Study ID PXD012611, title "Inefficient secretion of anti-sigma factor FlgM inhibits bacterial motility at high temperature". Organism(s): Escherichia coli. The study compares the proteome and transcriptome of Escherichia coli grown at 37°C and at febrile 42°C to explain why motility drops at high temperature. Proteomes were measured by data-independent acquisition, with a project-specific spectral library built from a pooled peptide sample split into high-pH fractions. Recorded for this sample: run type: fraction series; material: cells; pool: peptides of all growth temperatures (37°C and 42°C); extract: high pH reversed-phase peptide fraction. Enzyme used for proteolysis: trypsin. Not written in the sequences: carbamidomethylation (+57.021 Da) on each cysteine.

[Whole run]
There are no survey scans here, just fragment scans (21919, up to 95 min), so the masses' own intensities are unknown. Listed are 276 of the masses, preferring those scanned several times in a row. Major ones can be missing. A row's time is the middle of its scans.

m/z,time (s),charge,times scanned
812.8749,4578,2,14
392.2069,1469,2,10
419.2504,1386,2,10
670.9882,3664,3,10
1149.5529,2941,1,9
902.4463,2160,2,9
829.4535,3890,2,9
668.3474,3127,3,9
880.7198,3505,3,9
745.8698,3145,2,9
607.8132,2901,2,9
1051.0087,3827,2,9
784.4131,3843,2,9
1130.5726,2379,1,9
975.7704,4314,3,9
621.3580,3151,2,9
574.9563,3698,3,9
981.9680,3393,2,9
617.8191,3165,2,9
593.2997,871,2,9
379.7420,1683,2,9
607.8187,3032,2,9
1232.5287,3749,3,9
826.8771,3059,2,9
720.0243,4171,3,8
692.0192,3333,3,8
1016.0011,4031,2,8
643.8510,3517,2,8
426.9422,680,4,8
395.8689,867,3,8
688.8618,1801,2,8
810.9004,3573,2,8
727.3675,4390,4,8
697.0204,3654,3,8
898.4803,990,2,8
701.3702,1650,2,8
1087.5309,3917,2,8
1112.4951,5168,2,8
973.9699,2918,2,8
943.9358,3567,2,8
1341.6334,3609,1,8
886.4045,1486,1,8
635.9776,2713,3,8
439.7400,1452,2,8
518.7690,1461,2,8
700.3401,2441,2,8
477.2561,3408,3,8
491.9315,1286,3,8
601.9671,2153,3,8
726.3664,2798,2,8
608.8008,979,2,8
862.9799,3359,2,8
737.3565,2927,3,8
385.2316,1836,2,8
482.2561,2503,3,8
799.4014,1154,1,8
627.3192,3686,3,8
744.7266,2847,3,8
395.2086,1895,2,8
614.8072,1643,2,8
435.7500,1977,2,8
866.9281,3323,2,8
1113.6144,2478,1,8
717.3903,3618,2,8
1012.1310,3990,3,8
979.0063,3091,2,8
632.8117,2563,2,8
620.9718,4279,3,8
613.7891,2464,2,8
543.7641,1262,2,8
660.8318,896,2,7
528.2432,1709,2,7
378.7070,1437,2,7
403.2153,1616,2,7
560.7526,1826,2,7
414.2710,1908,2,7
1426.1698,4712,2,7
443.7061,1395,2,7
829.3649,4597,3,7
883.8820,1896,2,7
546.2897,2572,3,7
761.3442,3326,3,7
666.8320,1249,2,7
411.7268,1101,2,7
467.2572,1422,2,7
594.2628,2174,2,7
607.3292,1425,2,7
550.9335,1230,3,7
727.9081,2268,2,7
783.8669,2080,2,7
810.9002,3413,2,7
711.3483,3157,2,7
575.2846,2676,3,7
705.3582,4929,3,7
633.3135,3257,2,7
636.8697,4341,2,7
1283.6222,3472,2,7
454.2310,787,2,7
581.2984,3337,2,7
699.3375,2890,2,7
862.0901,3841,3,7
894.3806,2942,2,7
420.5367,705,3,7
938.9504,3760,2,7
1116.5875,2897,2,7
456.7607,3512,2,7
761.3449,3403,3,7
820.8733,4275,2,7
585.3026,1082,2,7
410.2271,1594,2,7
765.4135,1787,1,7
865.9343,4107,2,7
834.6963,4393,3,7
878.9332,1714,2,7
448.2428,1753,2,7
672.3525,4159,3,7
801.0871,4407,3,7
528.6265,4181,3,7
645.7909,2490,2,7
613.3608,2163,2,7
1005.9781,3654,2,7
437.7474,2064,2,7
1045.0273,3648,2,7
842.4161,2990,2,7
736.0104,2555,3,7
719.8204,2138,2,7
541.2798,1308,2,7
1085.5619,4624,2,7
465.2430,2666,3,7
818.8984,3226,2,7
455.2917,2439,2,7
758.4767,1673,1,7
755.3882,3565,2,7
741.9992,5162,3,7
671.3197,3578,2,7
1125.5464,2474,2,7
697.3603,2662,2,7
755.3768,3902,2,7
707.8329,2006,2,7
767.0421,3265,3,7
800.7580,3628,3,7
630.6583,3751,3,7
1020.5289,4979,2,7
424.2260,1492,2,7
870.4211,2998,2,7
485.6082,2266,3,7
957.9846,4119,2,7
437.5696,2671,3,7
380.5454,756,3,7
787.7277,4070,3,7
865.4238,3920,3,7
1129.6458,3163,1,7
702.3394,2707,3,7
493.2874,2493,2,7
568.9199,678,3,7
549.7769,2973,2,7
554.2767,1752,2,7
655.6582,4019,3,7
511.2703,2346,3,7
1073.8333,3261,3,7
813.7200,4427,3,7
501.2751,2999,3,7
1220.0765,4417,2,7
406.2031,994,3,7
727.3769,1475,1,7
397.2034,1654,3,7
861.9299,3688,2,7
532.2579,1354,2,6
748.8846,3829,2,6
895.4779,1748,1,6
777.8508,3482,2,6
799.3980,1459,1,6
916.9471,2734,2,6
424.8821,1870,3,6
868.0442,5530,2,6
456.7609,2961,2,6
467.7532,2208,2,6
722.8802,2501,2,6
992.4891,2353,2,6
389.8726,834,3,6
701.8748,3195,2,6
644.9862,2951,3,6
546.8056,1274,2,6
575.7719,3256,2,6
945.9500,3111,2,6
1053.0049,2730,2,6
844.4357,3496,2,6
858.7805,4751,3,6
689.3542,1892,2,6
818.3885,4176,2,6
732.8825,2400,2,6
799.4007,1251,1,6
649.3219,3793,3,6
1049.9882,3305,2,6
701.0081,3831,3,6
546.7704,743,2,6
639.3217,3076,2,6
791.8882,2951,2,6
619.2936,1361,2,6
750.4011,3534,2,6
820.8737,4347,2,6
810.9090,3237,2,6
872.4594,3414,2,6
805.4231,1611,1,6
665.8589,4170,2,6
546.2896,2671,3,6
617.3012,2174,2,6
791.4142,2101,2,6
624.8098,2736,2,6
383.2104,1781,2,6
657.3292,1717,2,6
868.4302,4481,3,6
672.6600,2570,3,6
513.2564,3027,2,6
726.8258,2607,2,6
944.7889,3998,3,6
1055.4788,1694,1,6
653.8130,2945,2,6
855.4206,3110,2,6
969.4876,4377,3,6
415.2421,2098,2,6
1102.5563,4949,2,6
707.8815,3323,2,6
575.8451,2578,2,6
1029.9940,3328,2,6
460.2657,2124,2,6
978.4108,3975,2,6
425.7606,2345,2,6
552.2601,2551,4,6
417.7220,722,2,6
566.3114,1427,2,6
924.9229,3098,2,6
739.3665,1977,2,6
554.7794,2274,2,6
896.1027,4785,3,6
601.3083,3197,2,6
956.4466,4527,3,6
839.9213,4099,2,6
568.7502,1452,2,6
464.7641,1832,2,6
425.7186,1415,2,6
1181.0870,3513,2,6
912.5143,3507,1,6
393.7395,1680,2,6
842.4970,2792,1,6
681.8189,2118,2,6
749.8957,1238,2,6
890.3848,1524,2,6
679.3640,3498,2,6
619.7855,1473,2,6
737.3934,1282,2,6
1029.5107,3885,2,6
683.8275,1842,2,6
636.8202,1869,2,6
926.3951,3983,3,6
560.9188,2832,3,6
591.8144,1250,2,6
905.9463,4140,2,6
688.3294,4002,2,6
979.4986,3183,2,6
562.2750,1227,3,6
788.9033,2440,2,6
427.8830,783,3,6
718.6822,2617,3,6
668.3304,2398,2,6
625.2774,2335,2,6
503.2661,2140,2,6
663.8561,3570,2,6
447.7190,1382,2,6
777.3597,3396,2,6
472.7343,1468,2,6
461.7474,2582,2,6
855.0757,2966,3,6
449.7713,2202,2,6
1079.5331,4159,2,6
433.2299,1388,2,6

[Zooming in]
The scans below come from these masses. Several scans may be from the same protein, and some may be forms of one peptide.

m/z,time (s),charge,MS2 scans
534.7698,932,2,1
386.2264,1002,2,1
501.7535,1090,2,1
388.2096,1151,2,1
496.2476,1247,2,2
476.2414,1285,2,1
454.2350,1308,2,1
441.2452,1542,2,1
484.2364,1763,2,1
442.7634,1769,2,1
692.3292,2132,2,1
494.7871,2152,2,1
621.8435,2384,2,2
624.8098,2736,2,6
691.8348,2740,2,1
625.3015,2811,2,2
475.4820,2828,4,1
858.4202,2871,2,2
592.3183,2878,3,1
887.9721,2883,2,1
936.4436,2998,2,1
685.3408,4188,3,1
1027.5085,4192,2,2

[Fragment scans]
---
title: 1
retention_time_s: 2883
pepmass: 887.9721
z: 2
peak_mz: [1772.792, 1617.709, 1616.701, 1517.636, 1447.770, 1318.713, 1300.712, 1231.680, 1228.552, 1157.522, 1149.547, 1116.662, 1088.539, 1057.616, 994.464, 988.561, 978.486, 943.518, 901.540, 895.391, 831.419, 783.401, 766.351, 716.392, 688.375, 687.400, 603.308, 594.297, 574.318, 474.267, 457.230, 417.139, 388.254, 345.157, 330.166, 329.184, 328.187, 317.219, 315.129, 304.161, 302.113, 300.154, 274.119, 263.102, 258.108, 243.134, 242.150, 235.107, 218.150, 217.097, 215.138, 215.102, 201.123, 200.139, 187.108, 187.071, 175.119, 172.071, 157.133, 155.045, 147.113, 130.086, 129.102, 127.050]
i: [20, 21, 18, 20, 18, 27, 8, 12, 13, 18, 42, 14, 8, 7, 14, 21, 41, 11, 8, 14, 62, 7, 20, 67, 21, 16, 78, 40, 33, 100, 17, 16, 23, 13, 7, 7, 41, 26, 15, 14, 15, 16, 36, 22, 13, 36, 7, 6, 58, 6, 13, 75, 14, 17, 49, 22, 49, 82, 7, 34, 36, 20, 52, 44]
Peptide candidates:
* DVIESDKSTLLGEAVAK (firm, 99%)
Protein: Mannose-6-phosphate isomerase (manA, P00946)
Annotated peaks:
m/z 147.11: y1+
m/z 218.15: y2+
m/z 317.22: y3+
m/z 388.25: y4+
m/z 574.32: y6+
m/z 687.40: y7+
m/z 901.54: y9+
m/z 988.56: y10+
m/z 1116.66: y11+
m/z 1231.68: y12+
m/z 1318.71: y13+
m/z 1447.77: y14+
m/z 215.10: b2+
m/z 328.19: b3+
m/z 457.23: b4+
m/z 1088.54: b10+
m/z 129.10: y1-H2O+
m/z 130.09: y1-NH3+
m/z 200.14: y2-H2O+
m/z 201.12: y2-NH3+
m/z 1300.71: y13-H2O+
m/z 187.11: a2+
m/z 242.15: internal AVA
m/z 258.11: internal GEA
m/z 300.15: internal LGE
m/z 330.17: internal IES

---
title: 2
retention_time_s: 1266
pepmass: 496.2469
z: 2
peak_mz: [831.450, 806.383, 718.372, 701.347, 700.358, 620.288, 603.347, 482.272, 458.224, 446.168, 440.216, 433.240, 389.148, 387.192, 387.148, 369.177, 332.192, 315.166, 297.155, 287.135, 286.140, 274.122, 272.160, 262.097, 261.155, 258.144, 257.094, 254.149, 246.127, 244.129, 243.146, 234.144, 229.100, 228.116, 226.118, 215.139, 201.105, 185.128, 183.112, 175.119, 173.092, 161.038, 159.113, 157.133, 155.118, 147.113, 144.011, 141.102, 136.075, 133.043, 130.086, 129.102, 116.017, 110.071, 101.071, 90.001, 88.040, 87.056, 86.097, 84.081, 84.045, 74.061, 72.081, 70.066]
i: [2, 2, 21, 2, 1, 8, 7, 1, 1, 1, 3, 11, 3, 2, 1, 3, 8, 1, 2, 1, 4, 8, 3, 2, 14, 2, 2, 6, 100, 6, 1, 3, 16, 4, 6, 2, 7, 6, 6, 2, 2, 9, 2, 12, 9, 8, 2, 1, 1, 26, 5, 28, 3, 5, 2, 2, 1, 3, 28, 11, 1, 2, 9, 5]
Peptide candidates:
* ALQAM(+15.99)EANK (firm, 98%)
Protein: Beta-barrel assembly-enhancing protease (bepA, Q8XAD2)
Annotated peaks:
m/z 147.11: y1+
m/z 261.16: y2+
m/z 332.19: y3+
m/z 185.13: b2+
m/z 129.10: y1-H2O+
m/z 130.09: y1-NH3+
m/z 243.15: y2-H2O+
m/z 244.13: y2-NH3+
m/z 315.17: y3-NH3+
m/z 157.13: a2+
m/z 84.05: imm E-H2O
m/z 84.08: imm K-NH3
m/z 86.10: imm L/I
m/z 87.06: imm N
m/z 101.07: imm Q

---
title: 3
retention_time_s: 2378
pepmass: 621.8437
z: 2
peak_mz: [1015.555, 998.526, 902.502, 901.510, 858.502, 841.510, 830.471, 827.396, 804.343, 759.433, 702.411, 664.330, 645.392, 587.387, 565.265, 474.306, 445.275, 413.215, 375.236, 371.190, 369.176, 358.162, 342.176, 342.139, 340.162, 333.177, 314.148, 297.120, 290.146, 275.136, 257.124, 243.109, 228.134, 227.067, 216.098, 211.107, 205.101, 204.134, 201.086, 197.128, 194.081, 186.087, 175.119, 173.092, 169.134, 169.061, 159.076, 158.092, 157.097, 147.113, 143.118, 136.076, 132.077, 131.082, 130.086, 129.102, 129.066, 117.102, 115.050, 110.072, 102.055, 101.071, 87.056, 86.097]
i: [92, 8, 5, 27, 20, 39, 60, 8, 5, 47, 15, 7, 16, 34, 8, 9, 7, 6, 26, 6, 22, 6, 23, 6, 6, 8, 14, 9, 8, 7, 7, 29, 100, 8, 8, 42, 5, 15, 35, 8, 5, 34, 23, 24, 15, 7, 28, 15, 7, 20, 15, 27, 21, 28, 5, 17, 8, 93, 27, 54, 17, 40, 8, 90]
Peptide candidates:
* VQNAAGDIVSLR (firm, 99%)
Protein: Mannose-6-phosphate isomerase (manA, P00946)
Annotated peaks:
m/z 175.12: y1+
m/z 375.24: y3+
m/z 474.31: y4+
m/z 587.39: y5+
m/z 702.41: y6+
m/z 759.43: y7+
m/z 830.47: y8+
m/z 901.51: y9+
m/z 1015.56: y10+
m/z 228.13: b2+
m/z 342.18: b3+
m/z 413.22: b4+
m/z 158.09: y1-NH3+
m/z 998.53: y10-NH3+
m/z 211.11: b2-NH3+
m/z 129.07: internal AG
m/z 186.09: internal NA
m/z 243.11: internal QN
m/z 257.12: internal NAA
m/z 314.15: internal QNA
m/z 86.10: imm L/I
m/z 87.06: imm N
m/z 101.07: imm Q

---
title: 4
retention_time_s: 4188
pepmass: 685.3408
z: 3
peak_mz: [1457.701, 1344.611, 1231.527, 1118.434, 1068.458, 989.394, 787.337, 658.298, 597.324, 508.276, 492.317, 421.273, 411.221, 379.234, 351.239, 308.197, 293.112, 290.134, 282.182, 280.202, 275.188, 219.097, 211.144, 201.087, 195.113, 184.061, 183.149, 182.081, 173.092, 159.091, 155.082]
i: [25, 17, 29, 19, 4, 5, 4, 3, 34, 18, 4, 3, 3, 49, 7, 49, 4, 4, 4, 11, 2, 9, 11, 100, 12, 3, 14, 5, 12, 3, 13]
Peptide candidates:
* YTQQHESDELILPPLAEA (firm, 99%)
Protein: Pyridoxine/pyridoxal/pyridoxamine kinase (pdxK, Q8XBL0)
Annotated peaks:
m/z 219.10: y2+
m/z 290.13: y3+
m/z 597.32: y6+
m/z 658.30: b5+
m/z 787.34: b6+
m/z 989.39: b8+
m/z 1118.43: b9+
m/z 1231.53: b10+
m/z 1344.61: b11+
m/z 1457.70: b12+
m/z 201.09: y2-H2O+
m/z 183.15: internal LP-CO
m/z 195.11: internal PP
m/z 211.14: internal LP
m/z 282.18: internal PLA
m/z 308.20: internal LPP
m/z 379.23: internal PPLA
m/z 411.22: internal PLAE
m/z 508.28: internal PPLAE

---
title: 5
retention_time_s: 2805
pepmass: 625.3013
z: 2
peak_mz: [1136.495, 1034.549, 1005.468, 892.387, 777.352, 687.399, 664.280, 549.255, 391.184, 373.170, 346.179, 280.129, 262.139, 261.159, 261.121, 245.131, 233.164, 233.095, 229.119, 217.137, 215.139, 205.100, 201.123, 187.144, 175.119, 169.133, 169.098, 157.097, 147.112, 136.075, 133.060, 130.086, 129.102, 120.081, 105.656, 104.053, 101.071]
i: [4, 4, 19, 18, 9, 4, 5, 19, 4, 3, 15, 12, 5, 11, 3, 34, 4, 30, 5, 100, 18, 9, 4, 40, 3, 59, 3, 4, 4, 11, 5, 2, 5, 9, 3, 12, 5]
Peptide candidates:
* IMIDLDGTEN(+0.98)K (firm, 98%)
Protein: Enolase (eno, P0A6Q1)
Annotated peaks:
m/z 147.11: y1+
m/z 262.14: y2+
m/z 391.18: y3+
m/z 549.26: y5+
m/z 664.28: y6+
m/z 777.35: y7+
m/z 892.39: y8+
m/z 1005.47: y9+
m/z 1136.50: y10+
m/z 245.13: b2+
m/z 129.10: y1-H2O+
m/z 130.09: y1-NH3+
m/z 373.17: y3-H2O+
m/z 217.14: a2+
m/z 201.12: internal ID-CO
m/z 229.12: internal ID
m/z 104.05: imm M

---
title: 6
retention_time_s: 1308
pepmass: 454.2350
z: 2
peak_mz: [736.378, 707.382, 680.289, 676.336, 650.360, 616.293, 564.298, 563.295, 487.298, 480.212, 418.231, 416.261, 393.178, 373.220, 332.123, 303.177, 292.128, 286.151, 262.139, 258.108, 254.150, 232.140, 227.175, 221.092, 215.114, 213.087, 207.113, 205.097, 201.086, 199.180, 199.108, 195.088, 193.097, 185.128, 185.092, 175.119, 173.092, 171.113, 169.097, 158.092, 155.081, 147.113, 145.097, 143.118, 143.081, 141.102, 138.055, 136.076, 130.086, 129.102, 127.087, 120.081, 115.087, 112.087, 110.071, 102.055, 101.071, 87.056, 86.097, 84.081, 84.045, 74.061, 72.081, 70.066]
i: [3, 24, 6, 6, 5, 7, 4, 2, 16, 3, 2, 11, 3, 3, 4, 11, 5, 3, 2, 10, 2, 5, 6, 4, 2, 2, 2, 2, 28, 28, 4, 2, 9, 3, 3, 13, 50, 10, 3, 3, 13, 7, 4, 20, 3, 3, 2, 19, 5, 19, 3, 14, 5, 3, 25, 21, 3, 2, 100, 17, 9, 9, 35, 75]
Peptide candidates:
* AEGYALAGR (firm, 99%)
Protein: Beta-barrel assembly-enhancing protease (bepA, Q8XAD2)
Annotated peaks:
m/z 175.12: y1+
m/z 232.14: y2+
m/z 303.18: y3+
m/z 416.26: y4+
m/z 487.30: y5+
m/z 650.36: y6+
m/z 707.38: y7+
m/z 201.09: b2+
m/z 258.11: b3+
m/z 676.34: b7+
m/z 158.09: y1-NH3+
m/z 215.11: y2-NH3+
m/z 286.15: y3-NH3+
m/z 173.09: a2+
m/z 185.13: internal AL
m/z 193.10: internal GY-CO
m/z 221.09: internal GY
m/z 292.13: internal GYA
m/z 84.05: imm E-H2O
m/z 86.10: imm L/I
m/z 102.06: imm E
m/z 112.09: imm R-NH3
m/z 136.08: imm Y

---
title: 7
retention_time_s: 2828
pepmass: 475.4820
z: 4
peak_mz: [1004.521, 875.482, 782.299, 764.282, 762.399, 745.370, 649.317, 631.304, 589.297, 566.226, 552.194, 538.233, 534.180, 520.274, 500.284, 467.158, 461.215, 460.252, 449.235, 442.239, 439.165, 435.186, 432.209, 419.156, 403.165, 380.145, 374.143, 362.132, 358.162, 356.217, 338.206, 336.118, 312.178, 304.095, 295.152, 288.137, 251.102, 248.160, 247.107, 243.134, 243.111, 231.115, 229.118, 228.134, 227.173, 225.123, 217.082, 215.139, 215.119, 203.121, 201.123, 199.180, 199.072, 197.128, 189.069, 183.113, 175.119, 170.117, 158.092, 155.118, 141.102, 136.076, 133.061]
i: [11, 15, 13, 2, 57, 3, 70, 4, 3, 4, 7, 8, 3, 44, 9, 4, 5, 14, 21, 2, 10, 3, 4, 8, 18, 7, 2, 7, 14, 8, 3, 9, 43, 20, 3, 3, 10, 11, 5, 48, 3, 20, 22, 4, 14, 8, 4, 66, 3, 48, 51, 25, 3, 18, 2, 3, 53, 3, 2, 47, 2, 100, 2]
Peptide candidates:
* VMGDYTDIEIIEAHHR (firm, 99%)
Protein: 4-hydroxy-tetrahydrodipicolinate reductase (dapB, P04036)
Annotated peaks:
m/z 175.12: y1+
m/z 312.18: y2+
m/z 449.24: y3+
m/z 225.12: y3++
m/z 520.27: y4+
m/z 649.32: y5+
m/z 762.40: y6+
m/z 875.48: y7+
m/z 1004.52: y8+
m/z 231.12: b2+
m/z 288.14: b3+
m/z 403.17: b4+
m/z 566.23: b5+
m/z 782.30: b7+
m/z 158.09: y1-NH3+
m/z 295.15: y2-NH3+
m/z 432.21: y3-NH3+
m/z 631.30: y5-H2O+
m/z 745.37: y6-NH3+
m/z 764.28: b7-H2O+
m/z 203.12: a2+
m/z 538.23: a5+
m/z 189.07: internal MG
m/z 199.07: internal TD-H2O
m/z 199.18: internal II-CO
m/z 201.12: internal DI-CO
m/z 215.14: internal IE-CO
m/z 217.08: internal TD
m/z 227.17: internal II
m/z 229.12: internal DI
m/z 243.13: internal IE
m/z 304.10: internal MGD
m/z 336.12: internal GDY
m/z 338.21: internal IEI-H2O
m/z 356.22: internal IEI
m/z 358.16: internal DIE
m/z 362.13: internal DYT-H2O
m/z 380.15: internal DYT
m/z 467.16: internal MGDY
m/z 136.08: imm Y

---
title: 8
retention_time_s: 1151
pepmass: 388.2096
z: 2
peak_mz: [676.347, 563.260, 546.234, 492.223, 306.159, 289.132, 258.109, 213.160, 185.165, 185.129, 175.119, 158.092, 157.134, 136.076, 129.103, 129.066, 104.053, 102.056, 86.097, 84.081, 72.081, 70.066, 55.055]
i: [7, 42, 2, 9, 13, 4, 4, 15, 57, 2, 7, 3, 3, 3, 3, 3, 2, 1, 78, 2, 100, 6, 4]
Peptide candidates:
* VLAGEMR (firm, 99%)
Protein: 3-dehydroquinate synthase (aroB, Q8X824)
Annotated peaks:
m/z 175.12: y1+
m/z 306.16: y2+
m/z 492.22: y4+
m/z 563.26: y5+
m/z 676.35: y6+
m/z 213.16: b2+
m/z 158.09: y1-NH3+
m/z 289.13: y2-NH3+
m/z 546.23: y5-NH3+
m/z 185.17: a2+
m/z 129.07: internal AG
m/z 157.13: internal LA-CO
m/z 185.13: internal LA
m/z 258.11: internal AGE
m/z 72.08: imm V
m/z 86.10: imm L/I
m/z 102.06: imm E
m/z 104.05: imm M

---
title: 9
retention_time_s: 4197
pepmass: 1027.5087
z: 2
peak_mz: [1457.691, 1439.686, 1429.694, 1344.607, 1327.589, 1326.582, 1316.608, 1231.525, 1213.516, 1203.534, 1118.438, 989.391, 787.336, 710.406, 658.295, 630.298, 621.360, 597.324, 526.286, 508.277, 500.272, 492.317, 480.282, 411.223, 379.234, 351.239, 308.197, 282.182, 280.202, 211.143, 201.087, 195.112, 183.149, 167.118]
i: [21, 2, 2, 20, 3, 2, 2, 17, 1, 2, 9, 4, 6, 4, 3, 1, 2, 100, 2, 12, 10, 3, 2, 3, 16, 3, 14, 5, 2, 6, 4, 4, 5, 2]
The same neutral mass as scan 4, in a different charge state and at about the same time. Recurring here: that scan's b5+, b6+, b8+, b9+, b10+, b11+, b12+ and y6+.
Peptide candidates:
* YTQQHESDELILPPLAEA (good, 90%)
Protein: Pyridoxine/pyridoxal/pyridoxamine kinase (pdxK, Q8XBL0)
Annotated peaks:
m/z 500.27: y5+
m/z 597.32: y6+
m/z 710.41: y7+
m/z 658.30: b5+
m/z 787.34: b6+
m/z 989.39: b8+
m/z 1118.44: b9+
m/z 1231.53: b10+
m/z 1344.61: b11+
m/z 1457.69: b12+
m/z 201.09: y2-H2O+
m/z 1213.52: b10-H2O+
m/z 1327.59: b11-NH3+
m/z 1439.69: b12-H2O+
m/z 630.30: a5+
m/z 1203.53: a10+
m/z 1316.61: a11+
m/z 1429.69: a12+
m/z 167.12: internal PP-CO
m/z 183.15: internal LP-CO
m/z 195.11: internal PP
m/z 211.14: internal LP
m/z 282.18: internal PLA
m/z 308.20: internal LPP
m/z 379.23: internal PPLA
m/z 411.22: internal PLAE
m/z 508.28: internal PPLAE

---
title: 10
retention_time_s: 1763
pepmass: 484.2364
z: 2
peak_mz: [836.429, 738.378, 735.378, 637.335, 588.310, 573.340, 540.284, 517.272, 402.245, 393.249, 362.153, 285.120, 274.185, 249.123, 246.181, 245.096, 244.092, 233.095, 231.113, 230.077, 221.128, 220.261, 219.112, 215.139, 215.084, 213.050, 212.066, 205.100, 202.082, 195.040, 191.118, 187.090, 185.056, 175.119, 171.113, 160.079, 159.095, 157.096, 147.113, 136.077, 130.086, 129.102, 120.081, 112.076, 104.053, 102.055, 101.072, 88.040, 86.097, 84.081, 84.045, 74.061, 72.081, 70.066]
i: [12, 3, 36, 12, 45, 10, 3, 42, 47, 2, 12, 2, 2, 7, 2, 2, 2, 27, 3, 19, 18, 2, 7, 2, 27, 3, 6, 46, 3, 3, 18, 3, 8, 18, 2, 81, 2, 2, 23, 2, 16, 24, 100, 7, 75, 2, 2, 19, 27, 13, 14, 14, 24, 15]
Peptide candidates:
* MTFAN(+0.98)GAVR (firm, 99%)
Protein: 4-hydroxy-tetrahydrodipicolinate reductase (dapB, P04036)
Annotated peaks:
m/z 175.12: y1+
m/z 274.19: y2+
m/z 402.25: y4+
m/z 517.27: y5+
m/z 588.31: y6+
m/z 735.38: y7+
m/z 836.43: y8+
m/z 233.10: b2+
m/z 215.08: b2-H2O+
m/z 362.15: b3-H2O+
m/z 205.10: a2+
m/z 171.11: internal AV
m/z 191.12: internal FA-CO
m/z 219.11: internal FA
m/z 221.13: internal TF-CO
m/z 231.11: internal TF-H2O
m/z 244.09: internal AN(+0.98)G
m/z 249.12: internal TF
m/z 72.08: imm V
m/z 74.06: imm T
m/z 104.05: imm M
m/z 120.08: imm F

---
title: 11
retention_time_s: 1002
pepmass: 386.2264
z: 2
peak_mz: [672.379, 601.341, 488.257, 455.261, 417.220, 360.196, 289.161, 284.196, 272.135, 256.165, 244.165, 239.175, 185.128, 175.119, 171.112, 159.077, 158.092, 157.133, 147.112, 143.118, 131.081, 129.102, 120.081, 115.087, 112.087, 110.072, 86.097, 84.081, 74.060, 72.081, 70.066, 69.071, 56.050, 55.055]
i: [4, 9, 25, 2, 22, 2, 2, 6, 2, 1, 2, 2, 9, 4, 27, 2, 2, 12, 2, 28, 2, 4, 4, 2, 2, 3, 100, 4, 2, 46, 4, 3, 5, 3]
Peptide candidates:
* VAIAGAGGR (firm, 99%)
Protein: 4-hydroxy-tetrahydrodipicolinate reductase (dapB, P04036)
Annotated peaks:
m/z 175.12: y1+
m/z 289.16: y3+
m/z 360.20: y4+
m/z 417.22: y5+
m/z 488.26: y6+
m/z 601.34: y7+
m/z 672.38: y8+
m/z 171.11: b2+
m/z 284.20: b3+
m/z 158.09: y1-NH3+
m/z 272.14: y3-NH3+
m/z 143.12: a2+
m/z 157.13: internal AI-CO
m/z 185.13: internal AI
m/z 256.17: internal AIA
m/z 72.08: imm V
m/z 86.10: imm L/I
m/z 112.09: imm R-NH3

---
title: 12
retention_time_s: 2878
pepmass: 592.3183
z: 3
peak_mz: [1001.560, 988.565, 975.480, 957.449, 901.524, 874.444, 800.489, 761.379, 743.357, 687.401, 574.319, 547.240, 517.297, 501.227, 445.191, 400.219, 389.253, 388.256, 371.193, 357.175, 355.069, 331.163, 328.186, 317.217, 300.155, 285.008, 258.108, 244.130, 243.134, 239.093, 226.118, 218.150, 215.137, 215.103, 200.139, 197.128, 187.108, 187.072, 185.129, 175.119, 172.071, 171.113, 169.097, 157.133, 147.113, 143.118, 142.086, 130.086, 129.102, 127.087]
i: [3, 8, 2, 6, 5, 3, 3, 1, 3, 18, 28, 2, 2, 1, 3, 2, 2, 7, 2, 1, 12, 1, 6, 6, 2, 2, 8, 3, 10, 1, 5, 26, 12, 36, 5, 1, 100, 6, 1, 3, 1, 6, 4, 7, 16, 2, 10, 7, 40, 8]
The same neutral mass as scan 1, at another charge and at about the same time. Recurring here: scan 1's b3+, y1+, y2+, y3+, y4+, y6+, y7+ and y10+.
Peptide candidates:
* DVIESDKSTLLGEAVAK (firm, 99%)
Protein: Mannose-6-phosphate isomerase (manA, P00946)
Annotated peaks:
m/z 147.11: y1+
m/z 218.15: y2+
m/z 317.22: y3+
m/z 388.26: y4+
m/z 517.30: y5+
m/z 574.32: y6+
m/z 687.40: y7+
m/z 800.49: y8+
m/z 988.57: y10+
m/z 215.10: b2+
m/z 328.19: b3+
m/z 129.10: y1-H2O+
m/z 130.09: y1-NH3+
m/z 200.14: y2-H2O+
m/z 957.45: b9-H2O+
m/z 187.11: a2+
m/z 143.12: internal LG-CO
m/z 171.11: internal LG
m/z 187.07: internal GE
m/z 197.13: internal TL-H2O
m/z 215.14: internal TL
m/z 243.13: internal IE
m/z 244.13: internal DK
m/z 258.11: internal GEA
m/z 300.16: internal LGE
m/z 331.16: internal SDK
m/z 357.18: internal GEAV
m/z 371.19: internal LGEA
m/z 445.19: internal IESD

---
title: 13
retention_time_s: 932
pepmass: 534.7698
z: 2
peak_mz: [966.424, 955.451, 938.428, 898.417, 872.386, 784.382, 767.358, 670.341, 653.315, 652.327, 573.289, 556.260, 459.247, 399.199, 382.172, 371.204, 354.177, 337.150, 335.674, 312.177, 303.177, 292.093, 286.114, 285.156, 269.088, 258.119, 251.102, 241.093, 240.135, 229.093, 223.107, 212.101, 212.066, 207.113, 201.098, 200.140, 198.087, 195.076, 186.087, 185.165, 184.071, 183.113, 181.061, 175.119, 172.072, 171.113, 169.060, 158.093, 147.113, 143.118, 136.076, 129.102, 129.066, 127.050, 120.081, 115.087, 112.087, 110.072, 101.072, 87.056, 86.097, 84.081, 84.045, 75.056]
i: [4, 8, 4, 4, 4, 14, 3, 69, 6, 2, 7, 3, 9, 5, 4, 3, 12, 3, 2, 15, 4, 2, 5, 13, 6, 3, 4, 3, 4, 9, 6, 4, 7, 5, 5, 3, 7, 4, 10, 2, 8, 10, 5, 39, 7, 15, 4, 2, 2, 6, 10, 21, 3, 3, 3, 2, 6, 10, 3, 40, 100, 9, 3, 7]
Peptide candidates:
* LGNNPNFHR (firm, 99%)
Protein: Peptidyl-tRNA hydrolase (pth, P0A7D3)
Annotated peaks:
m/z 175.12: y1+
m/z 312.18: y2+
m/z 459.25: y3+
m/z 573.29: y4+
m/z 670.34: y5+
m/z 335.67: y5++
m/z 784.38: y6+
m/z 955.45: y8+
m/z 171.11: b2+
m/z 285.16: b3+
m/z 399.20: b4+
m/z 158.09: y1-NH3+
m/z 556.26: y4-NH3+
m/z 653.32: y5-NH3+
m/z 767.36: y6-NH3+
m/z 938.43: y8-NH3+
m/z 382.17: b4-NH3+
m/z 143.12: a2+
m/z 371.20: a4+
m/z 172.07: internal GN
m/z 201.10: internal NN-CO
m/z 212.10: internal NP
m/z 229.09: internal NN
m/z 286.11: internal GNN
m/z 86.10: imm L/I
m/z 87.06: imm N
m/z 110.07: imm H
m/z 112.09: imm R-NH3
m/z 120.08: imm F

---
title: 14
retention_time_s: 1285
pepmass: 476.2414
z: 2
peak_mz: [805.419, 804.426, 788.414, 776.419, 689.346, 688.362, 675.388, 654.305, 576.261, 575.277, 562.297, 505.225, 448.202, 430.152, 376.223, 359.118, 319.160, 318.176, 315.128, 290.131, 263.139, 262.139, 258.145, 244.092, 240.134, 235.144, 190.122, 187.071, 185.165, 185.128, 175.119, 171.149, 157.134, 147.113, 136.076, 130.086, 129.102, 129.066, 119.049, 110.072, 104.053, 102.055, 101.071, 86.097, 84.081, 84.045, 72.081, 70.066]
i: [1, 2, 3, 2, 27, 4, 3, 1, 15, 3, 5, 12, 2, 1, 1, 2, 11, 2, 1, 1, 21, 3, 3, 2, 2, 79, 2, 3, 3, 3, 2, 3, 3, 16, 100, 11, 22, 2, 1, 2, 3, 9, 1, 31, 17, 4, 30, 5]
Peptide candidates:
* YVLAGEGN(+0.98)K (firm, 99%)
Protein: Enolase (eno, P0A6Q1)
Annotated peaks:
m/z 147.11: y1+
m/z 262.14: y2+
m/z 319.16: y3+
m/z 448.20: y4+
m/z 505.23: y5+
m/z 576.26: y6+
m/z 689.35: y7+
m/z 788.41: y8+
m/z 263.14: b2+
m/z 376.22: b3+
m/z 129.10: y1-H2O+
m/z 130.09: y1-NH3+
m/z 235.14: a2+
m/z 101.07: internal AG-CO
m/z 129.07: internal AG
m/z 157.13: internal LA-CO
m/z 185.13: internal LA
m/z 187.07: internal GE
m/z 244.09: internal GEG
m/z 315.13: internal AGEG
m/z 359.12: internal GEGN(+0.98)
m/z 72.08: imm V
m/z 84.05: imm E-H2O
m/z 84.08: imm K-NH3
m/z 86.10: imm L/I
m/z 102.06: imm E
m/z 136.08: imm Y

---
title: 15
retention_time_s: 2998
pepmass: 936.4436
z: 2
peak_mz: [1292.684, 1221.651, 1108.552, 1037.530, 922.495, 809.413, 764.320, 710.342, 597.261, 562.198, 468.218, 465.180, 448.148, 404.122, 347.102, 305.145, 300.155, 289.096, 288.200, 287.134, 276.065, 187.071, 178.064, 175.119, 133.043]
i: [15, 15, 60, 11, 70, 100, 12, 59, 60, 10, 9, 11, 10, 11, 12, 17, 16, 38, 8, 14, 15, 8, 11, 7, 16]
Peptide candidates:
* SGVSHELVLN(+0.98)AIADCQSA (firm, 98%)
Protein: 3-dehydroquinate synthase (aroB, Q8X824)
Annotated peaks:
m/z 305.15: y3+
m/z 465.18: y4+
m/z 764.32: y7+
m/z 468.22: b5+
m/z 597.26: b6+
m/z 710.34: b7+
m/z 809.41: b8+
m/z 922.50: b9+
m/z 1037.53: b10+
m/z 1108.55: b11+
m/z 1221.65: b12+
m/z 1292.68: b13+
m/z 287.13: y3-H2O+
m/z 448.15: y4-NH3+
m/z 562.20: y5-H2O+
m/z 187.07: internal N(+0.98)A
m/z 276.07: internal DC
m/z 289.10: internal CQ
m/z 300.16: internal LN(+0.98)A
m/z 347.10: internal ADC
m/z 404.12: internal DCQ
m/z 133.04: imm C(cam)

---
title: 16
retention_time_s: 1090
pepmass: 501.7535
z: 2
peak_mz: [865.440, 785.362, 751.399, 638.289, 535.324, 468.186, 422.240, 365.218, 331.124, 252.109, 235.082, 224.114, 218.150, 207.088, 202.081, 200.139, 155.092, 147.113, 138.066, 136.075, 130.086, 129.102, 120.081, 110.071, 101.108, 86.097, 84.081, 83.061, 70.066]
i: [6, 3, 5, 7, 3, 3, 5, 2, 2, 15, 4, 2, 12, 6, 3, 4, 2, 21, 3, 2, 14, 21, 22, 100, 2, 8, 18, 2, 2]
Peptide candidates:
* HNSEIGFAK (firm, 99%)
Protein: Mannose-6-phosphate isomerase (manA, P00946)
Annotated peaks:
m/z 147.11: y1+
m/z 218.15: y2+
m/z 365.22: y3+
m/z 422.24: y4+
m/z 535.32: y5+
m/z 751.40: y7+
m/z 865.44: y8+
m/z 252.11: b2+
m/z 468.19: b4+
m/z 638.29: b6+
m/z 785.36: b7+
m/z 129.10: y1-H2O+
m/z 130.09: y1-NH3+
m/z 200.14: y2-H2O+
m/z 235.08: b2-NH3+
m/z 224.11: a2+
m/z 202.08: internal NS
m/z 331.12: internal NSE
m/z 84.08: imm K-NH3
m/z 86.10: imm L/I
m/z 101.11: imm K
m/z 110.07: imm H
m/z 120.08: imm F

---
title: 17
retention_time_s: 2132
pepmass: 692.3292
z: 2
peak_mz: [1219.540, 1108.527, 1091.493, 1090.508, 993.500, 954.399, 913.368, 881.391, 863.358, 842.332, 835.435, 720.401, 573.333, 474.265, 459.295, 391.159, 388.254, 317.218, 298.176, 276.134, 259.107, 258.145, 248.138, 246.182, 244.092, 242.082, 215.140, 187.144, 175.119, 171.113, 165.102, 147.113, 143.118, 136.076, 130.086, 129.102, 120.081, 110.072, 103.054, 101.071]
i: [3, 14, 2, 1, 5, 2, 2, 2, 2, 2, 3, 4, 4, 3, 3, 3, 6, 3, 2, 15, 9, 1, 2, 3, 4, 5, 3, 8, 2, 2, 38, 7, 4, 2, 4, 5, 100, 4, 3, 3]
Peptide candidates:
* FQDGTDFNAAAVK (firm, 99%)
Protein: Glutathione-binding protein GsiB (gsiB, Q8X6V9)
Annotated peaks:
m/z 147.11: y1+
m/z 246.18: y2+
m/z 317.22: y3+
m/z 388.25: y4+
m/z 459.30: y5+
m/z 573.33: y6+
m/z 720.40: y7+
m/z 835.44: y8+
m/z 993.50: y10+
m/z 1108.53: y11+
m/z 276.13: b2+
m/z 391.16: b3+
m/z 129.10: y1-H2O+
m/z 130.09: y1-NH3+
m/z 1090.51: y11-H2O+
m/z 1091.49: y11-NH3+
m/z 259.11: b2-NH3+
m/z 1219.54: b12-H2O+
m/z 248.14: a2+
m/z 143.12: internal AV-CO
m/z 171.11: internal AV
m/z 244.09: internal QD
m/z 101.07: imm Q
m/z 120.08: imm F

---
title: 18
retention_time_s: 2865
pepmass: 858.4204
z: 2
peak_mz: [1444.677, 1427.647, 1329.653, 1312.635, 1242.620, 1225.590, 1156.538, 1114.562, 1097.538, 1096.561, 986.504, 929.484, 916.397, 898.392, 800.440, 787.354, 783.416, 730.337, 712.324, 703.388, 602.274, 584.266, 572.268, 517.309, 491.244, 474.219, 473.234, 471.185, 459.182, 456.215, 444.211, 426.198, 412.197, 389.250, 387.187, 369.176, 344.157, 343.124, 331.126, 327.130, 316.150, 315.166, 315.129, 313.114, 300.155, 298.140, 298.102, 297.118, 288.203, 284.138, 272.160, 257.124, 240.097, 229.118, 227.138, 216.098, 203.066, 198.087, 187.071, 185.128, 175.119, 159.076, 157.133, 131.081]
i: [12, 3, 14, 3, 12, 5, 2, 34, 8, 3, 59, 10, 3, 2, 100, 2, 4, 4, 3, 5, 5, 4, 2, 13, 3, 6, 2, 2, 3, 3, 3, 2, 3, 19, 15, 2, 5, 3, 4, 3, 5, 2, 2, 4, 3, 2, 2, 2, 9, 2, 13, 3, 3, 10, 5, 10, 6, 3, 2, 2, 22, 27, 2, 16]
Peptide candidates:
* SALDSQQGEPWQTIR (firm, 99%)
Protein: Mannose-6-phosphate isomerase (manA, P00946)
Annotated peaks:
m/z 175.12: y1+
m/z 288.20: y2+
m/z 389.25: y3+
m/z 517.31: y4+
m/z 703.39: y5+
m/z 800.44: y6+
m/z 929.48: y7+
m/z 986.50: y8+
m/z 1114.56: y9+
m/z 1242.62: y10+
m/z 1329.65: y11+
m/z 1444.68: y12+
m/z 159.08: b2+
m/z 272.16: b3+
m/z 387.19: b4+
m/z 474.22: b5+
m/z 602.27: b6+
m/z 730.34: b7+
m/z 787.35: b8+
m/z 916.40: b9+
m/z 783.42: y6-NH3+
m/z 1096.56: y9-H2O+
m/z 1097.54: y9-NH3+
m/z 1225.59: y10-NH3+
m/z 1312.64: y11-NH3+
m/z 1427.65: y12-NH3+
m/z 369.18: b4-H2O+
m/z 584.27: b6-H2O+
m/z 712.32: b7-H2O+
m/z 898.39: b9-H2O+
m/z 131.08: a2+
m/z 157.13: internal AL-CO
m/z 185.13: internal AL
m/z 187.07: internal GE
m/z 198.09: internal SQ-H2O
m/z 203.07: internal DS
m/z 216.10: internal SQ
m/z 229.12: internal LD
m/z 257.12: internal QQ
m/z 284.14: internal PW
m/z 297.12: internal QGE-H2O
m/z 298.14: internal LDS-H2O
m/z 300.16: internal ALD
m/z 313.11: internal DSQ-H2O
m/z 315.13: internal QGE
m/z 316.15: internal LDS
m/z 331.13: internal DSQ
m/z 344.16: internal SQQ
m/z 412.20: internal PWQ
m/z 444.21: internal LDSQ
m/z 459.18: internal DSQQ

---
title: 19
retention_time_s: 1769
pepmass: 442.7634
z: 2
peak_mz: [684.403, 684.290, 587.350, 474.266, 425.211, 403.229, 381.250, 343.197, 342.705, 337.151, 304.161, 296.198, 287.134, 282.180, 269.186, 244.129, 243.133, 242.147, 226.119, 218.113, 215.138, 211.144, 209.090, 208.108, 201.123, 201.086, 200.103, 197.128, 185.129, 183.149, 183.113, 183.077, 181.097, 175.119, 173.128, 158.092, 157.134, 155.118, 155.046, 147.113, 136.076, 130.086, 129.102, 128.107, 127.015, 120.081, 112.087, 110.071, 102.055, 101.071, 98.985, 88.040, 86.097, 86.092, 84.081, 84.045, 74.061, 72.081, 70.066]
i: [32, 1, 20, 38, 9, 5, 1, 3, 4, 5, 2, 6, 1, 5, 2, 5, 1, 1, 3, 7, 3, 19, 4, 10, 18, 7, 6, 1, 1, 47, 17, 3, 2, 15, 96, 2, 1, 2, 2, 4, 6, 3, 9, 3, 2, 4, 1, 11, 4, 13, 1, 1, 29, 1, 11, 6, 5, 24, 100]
Peptide candidates:
* TVPLAVER (firm, 99%)
Protein: N-acetylmuramic acid 6-phosphate etherase (murQ, P76535)
Annotated peaks:
m/z 175.12: y1+
m/z 304.16: y2+
m/z 403.23: y3+
m/z 474.27: y4+
m/z 587.35: y5+
m/z 684.40: y6+
m/z 342.71: y6++
m/z 201.12: b2+
m/z 158.09: y1-NH3+
m/z 287.13: y2-NH3+
m/z 183.11: b2-H2O+
m/z 74.06: a1+
m/z 173.13: a2+
m/z 157.13: internal LA-CO
m/z 183.15: internal PL-CO
m/z 185.13: internal LA
m/z 197.13: internal VP
m/z 211.14: internal PL
m/z 282.18: internal PLA
m/z 381.25: internal VPLA
m/z 70.07: imm P
m/z 72.08: imm V
m/z 84.05: imm E-H2O
m/z 86.10: imm L/I
m/z 102.06: imm E
m/z 112.09: imm R-NH3

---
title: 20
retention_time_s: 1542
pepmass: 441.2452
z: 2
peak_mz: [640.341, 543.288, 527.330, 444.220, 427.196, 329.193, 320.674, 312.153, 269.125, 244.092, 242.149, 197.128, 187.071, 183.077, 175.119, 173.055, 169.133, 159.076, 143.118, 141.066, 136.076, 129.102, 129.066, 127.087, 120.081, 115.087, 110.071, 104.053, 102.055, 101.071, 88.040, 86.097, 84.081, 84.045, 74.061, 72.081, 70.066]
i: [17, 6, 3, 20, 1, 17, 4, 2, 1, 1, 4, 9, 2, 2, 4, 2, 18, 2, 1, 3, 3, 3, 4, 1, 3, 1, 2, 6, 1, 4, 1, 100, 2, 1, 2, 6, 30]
Peptide candidates:
* AGLPVN(+0.98)GPR (firm, 99%)
Protein: 3-dehydroquinate synthase (aroB, Q8X824)
Annotated peaks:
m/z 175.12: y1+
m/z 329.19: y3+
m/z 444.22: y4+
m/z 543.29: y5+
m/z 640.34: y6+
m/z 320.67: y6++
m/z 129.07: b2+
m/z 242.15: b3+
m/z 427.20: y4-NH3+
m/z 101.07: a2+
m/z 169.13: internal PV-CO
m/z 173.06: internal N(+0.98)G
m/z 197.13: internal PV
m/z 312.15: internal PVN(+0.98)
m/z 70.07: imm P
m/z 72.08: imm V
m/z 86.10: imm L/I

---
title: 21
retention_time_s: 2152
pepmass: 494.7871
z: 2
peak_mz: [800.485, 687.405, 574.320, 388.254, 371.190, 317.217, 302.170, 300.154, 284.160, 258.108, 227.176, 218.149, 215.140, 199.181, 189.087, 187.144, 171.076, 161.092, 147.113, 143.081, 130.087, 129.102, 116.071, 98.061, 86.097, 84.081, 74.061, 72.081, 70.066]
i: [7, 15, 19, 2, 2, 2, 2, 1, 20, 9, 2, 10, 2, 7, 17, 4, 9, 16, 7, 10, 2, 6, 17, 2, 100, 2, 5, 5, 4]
Compared with scan 1, this peptide measures about 786.37 Da lighter. Shared peaks include that scan's y1+, y2+, y3+, y4+, y6+ and y7+. Shifted by that mass: scan 1's b10+ to 302.17 (b3+ here).
Peptide candidates:
* STLLGEAVAK (firm, 99%)
Protein: Mannose-6-phosphate isomerase (manA, P00946)
Annotated peaks:
m/z 147.11: y1+
m/z 218.15: y2+
m/z 317.22: y3+
m/z 388.25: y4+
m/z 574.32: y6+
m/z 687.41: y7+
m/z 800.49: y8+
m/z 189.09: b2+
m/z 302.17: b3+
m/z 129.10: y1-H2O+
m/z 130.09: y1-NH3+
m/z 171.08: b2-H2O+
m/z 284.16: b3-H2O+
m/z 161.09: a2+
m/z 187.14: internal TL-CO
m/z 199.18: internal LL-CO
m/z 215.14: internal TL
m/z 227.18: internal LL
m/z 258.11: internal GEA
m/z 300.15: internal LGE
m/z 371.19: internal LGEA
m/z 72.08: imm V
m/z 74.06: imm T
m/z 84.08: imm K-NH3
m/z 86.10: imm L/I

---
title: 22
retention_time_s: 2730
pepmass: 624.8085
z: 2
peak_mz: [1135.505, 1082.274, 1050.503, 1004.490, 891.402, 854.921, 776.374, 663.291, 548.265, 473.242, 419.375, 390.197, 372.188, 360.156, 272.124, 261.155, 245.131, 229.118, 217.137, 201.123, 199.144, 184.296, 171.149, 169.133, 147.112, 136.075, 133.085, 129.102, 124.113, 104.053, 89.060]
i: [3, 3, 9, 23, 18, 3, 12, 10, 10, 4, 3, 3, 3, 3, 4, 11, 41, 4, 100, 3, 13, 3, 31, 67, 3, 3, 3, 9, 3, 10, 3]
Compared with scan 5, this peptide measures about 0.99 Da lighter. Shared peaks include scan 5's b2+ and y1+. Shifted by that mass: that scan's y2+ to 261.16, y3+ to 390.20, y5+ to 548.27, y6+ to 663.29, y7+ to 776.37.
Peptide candidates:
* IMIDLDGTENK (firm, 99%)
Protein: Enolase (eno, P0A6Q1)
Annotated peaks:
m/z 147.11: y1+
m/z 261.16: y2+
m/z 390.20: y3+
m/z 548.27: y5+
m/z 663.29: y6+
m/z 776.37: y7+
m/z 891.40: y8+
m/z 1004.49: y9+
m/z 245.13: b2+
m/z 473.24: b4+
m/z 129.10: y1-H2O+
m/z 372.19: y3-H2O+
m/z 217.14: a2+
m/z 201.12: internal ID-CO
m/z 229.12: internal ID
m/z 360.16: internal MID
m/z 104.05: imm M

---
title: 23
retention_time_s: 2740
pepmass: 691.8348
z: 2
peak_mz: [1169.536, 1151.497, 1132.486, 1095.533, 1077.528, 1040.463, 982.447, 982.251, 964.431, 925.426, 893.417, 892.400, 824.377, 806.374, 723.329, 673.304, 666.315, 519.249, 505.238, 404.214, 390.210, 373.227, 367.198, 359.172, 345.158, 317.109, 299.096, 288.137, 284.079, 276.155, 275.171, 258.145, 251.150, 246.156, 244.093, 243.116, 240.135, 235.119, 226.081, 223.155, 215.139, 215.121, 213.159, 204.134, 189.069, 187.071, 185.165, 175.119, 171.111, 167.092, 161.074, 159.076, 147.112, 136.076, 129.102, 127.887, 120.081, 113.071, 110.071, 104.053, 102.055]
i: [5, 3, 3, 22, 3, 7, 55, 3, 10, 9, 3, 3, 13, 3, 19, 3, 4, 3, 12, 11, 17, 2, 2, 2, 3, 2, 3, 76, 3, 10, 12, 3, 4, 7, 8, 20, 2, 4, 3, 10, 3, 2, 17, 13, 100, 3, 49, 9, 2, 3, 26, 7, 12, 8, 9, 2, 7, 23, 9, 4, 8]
Peptide candidates:
* GMVIGTTGFDEAGK (firm, 99%)
Protein: 4-hydroxy-tetrahydrodipicolinate reductase (dapB, P04036)
Annotated peaks:
m/z 147.11: y1+
m/z 204.13: y2+
m/z 275.17: y3+
m/z 404.21: y4+
m/z 666.32: y6+
m/z 723.33: y7+
m/z 824.38: y8+
m/z 925.43: y9+
m/z 982.45: y10+
m/z 1095.53: y11+
m/z 189.07: b2+
m/z 288.14: b3+
m/z 129.10: y1-H2O+
m/z 258.15: y3-NH3+
m/z 806.37: y8-H2O+
m/z 964.43: y10-H2O+
m/z 1077.53: y11-H2O+
m/z 161.07: a2+
m/z 159.08: internal GT
m/z 171.11: internal IG
m/z 185.17: internal VI-CO
m/z 213.16: internal VI
m/z 102.06: imm E
m/z 104.05: imm M
m/z 120.08: imm F

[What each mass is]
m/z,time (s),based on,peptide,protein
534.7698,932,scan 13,LGNNPNFHR,pth
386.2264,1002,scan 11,VAIAGAGGR,dapB
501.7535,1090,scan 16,HNSEIGFAK,manA
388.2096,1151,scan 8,VLAGEMR,aroB
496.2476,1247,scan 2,ALQAM(+15.99)EANK,bepA
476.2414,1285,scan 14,YVLAGEGN(+0.98)K,eno
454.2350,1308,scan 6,AEGYALAGR,bepA
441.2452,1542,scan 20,AGLPVN(+0.98)GPR,aroB
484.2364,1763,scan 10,MTFAN(+0.98)GAVR,dapB
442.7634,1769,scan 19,TVPLAVER,murQ
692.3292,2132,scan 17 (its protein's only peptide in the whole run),FQDGTDFNAAAVK,gsiB (rests on one peptide)
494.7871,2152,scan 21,STLLGEAVAK,manA
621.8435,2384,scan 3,VQNAAGDIVSLR,manA
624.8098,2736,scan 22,IMIDLDGTENK,eno
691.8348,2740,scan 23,GMVIGTTGFDEAGK,dapB
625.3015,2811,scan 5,IMIDLDGTEN(+0.98)K,eno
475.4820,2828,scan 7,VMGDYTDIEIIEAHHR,dapB
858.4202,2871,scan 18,SALDSQQGEPWQTIR,manA
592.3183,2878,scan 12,DVIESDKSTLLGEAVAK,manA
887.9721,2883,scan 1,DVIESDKSTLLGEAVAK,manA
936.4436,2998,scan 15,SGVSHELVLN(+0.98)AIADCQSA,aroB
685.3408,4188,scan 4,YTQQHESDELILPPLAEA,pdxK
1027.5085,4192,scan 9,YTQQHESDELILPPLAEA,pdxK

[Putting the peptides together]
- Scans 1, 3, 12, 16, 18 and 21: 5 peptides of Mannose-6-phosphate isomerase (manA, P00946). These scans cover residues 48-76, 103-111 and 204-218 of its 391 residues.
- Scans 2 and 6: 2 peptides of Beta-barrel assembly-enhancing protease (bepA, Q8XAD2). These scans cover residues 316-324 and 434-442 of its 487 residues.
- Scans 5, 14 and 22: 2 peptides of Enolase (eno, P0A6Q1). These scans cover residues 93-103 and 258-266 of its 432 residues.
- Scans 7, 10, 11 and 23: 4 peptides of 4-hydroxy-tetrahydrodipicolinate reductase (dapB, P04036). These scans cover residues 8-16, 98-111, 146-161 and 241-249 of its 273 residues.
- Scans 8, 15 and 20: 3 peptides of 3-dehydroquinate synthase (aroB, Q8X824). These scans cover residues 300-308, 325-331 and 345-362 of its 362 residues.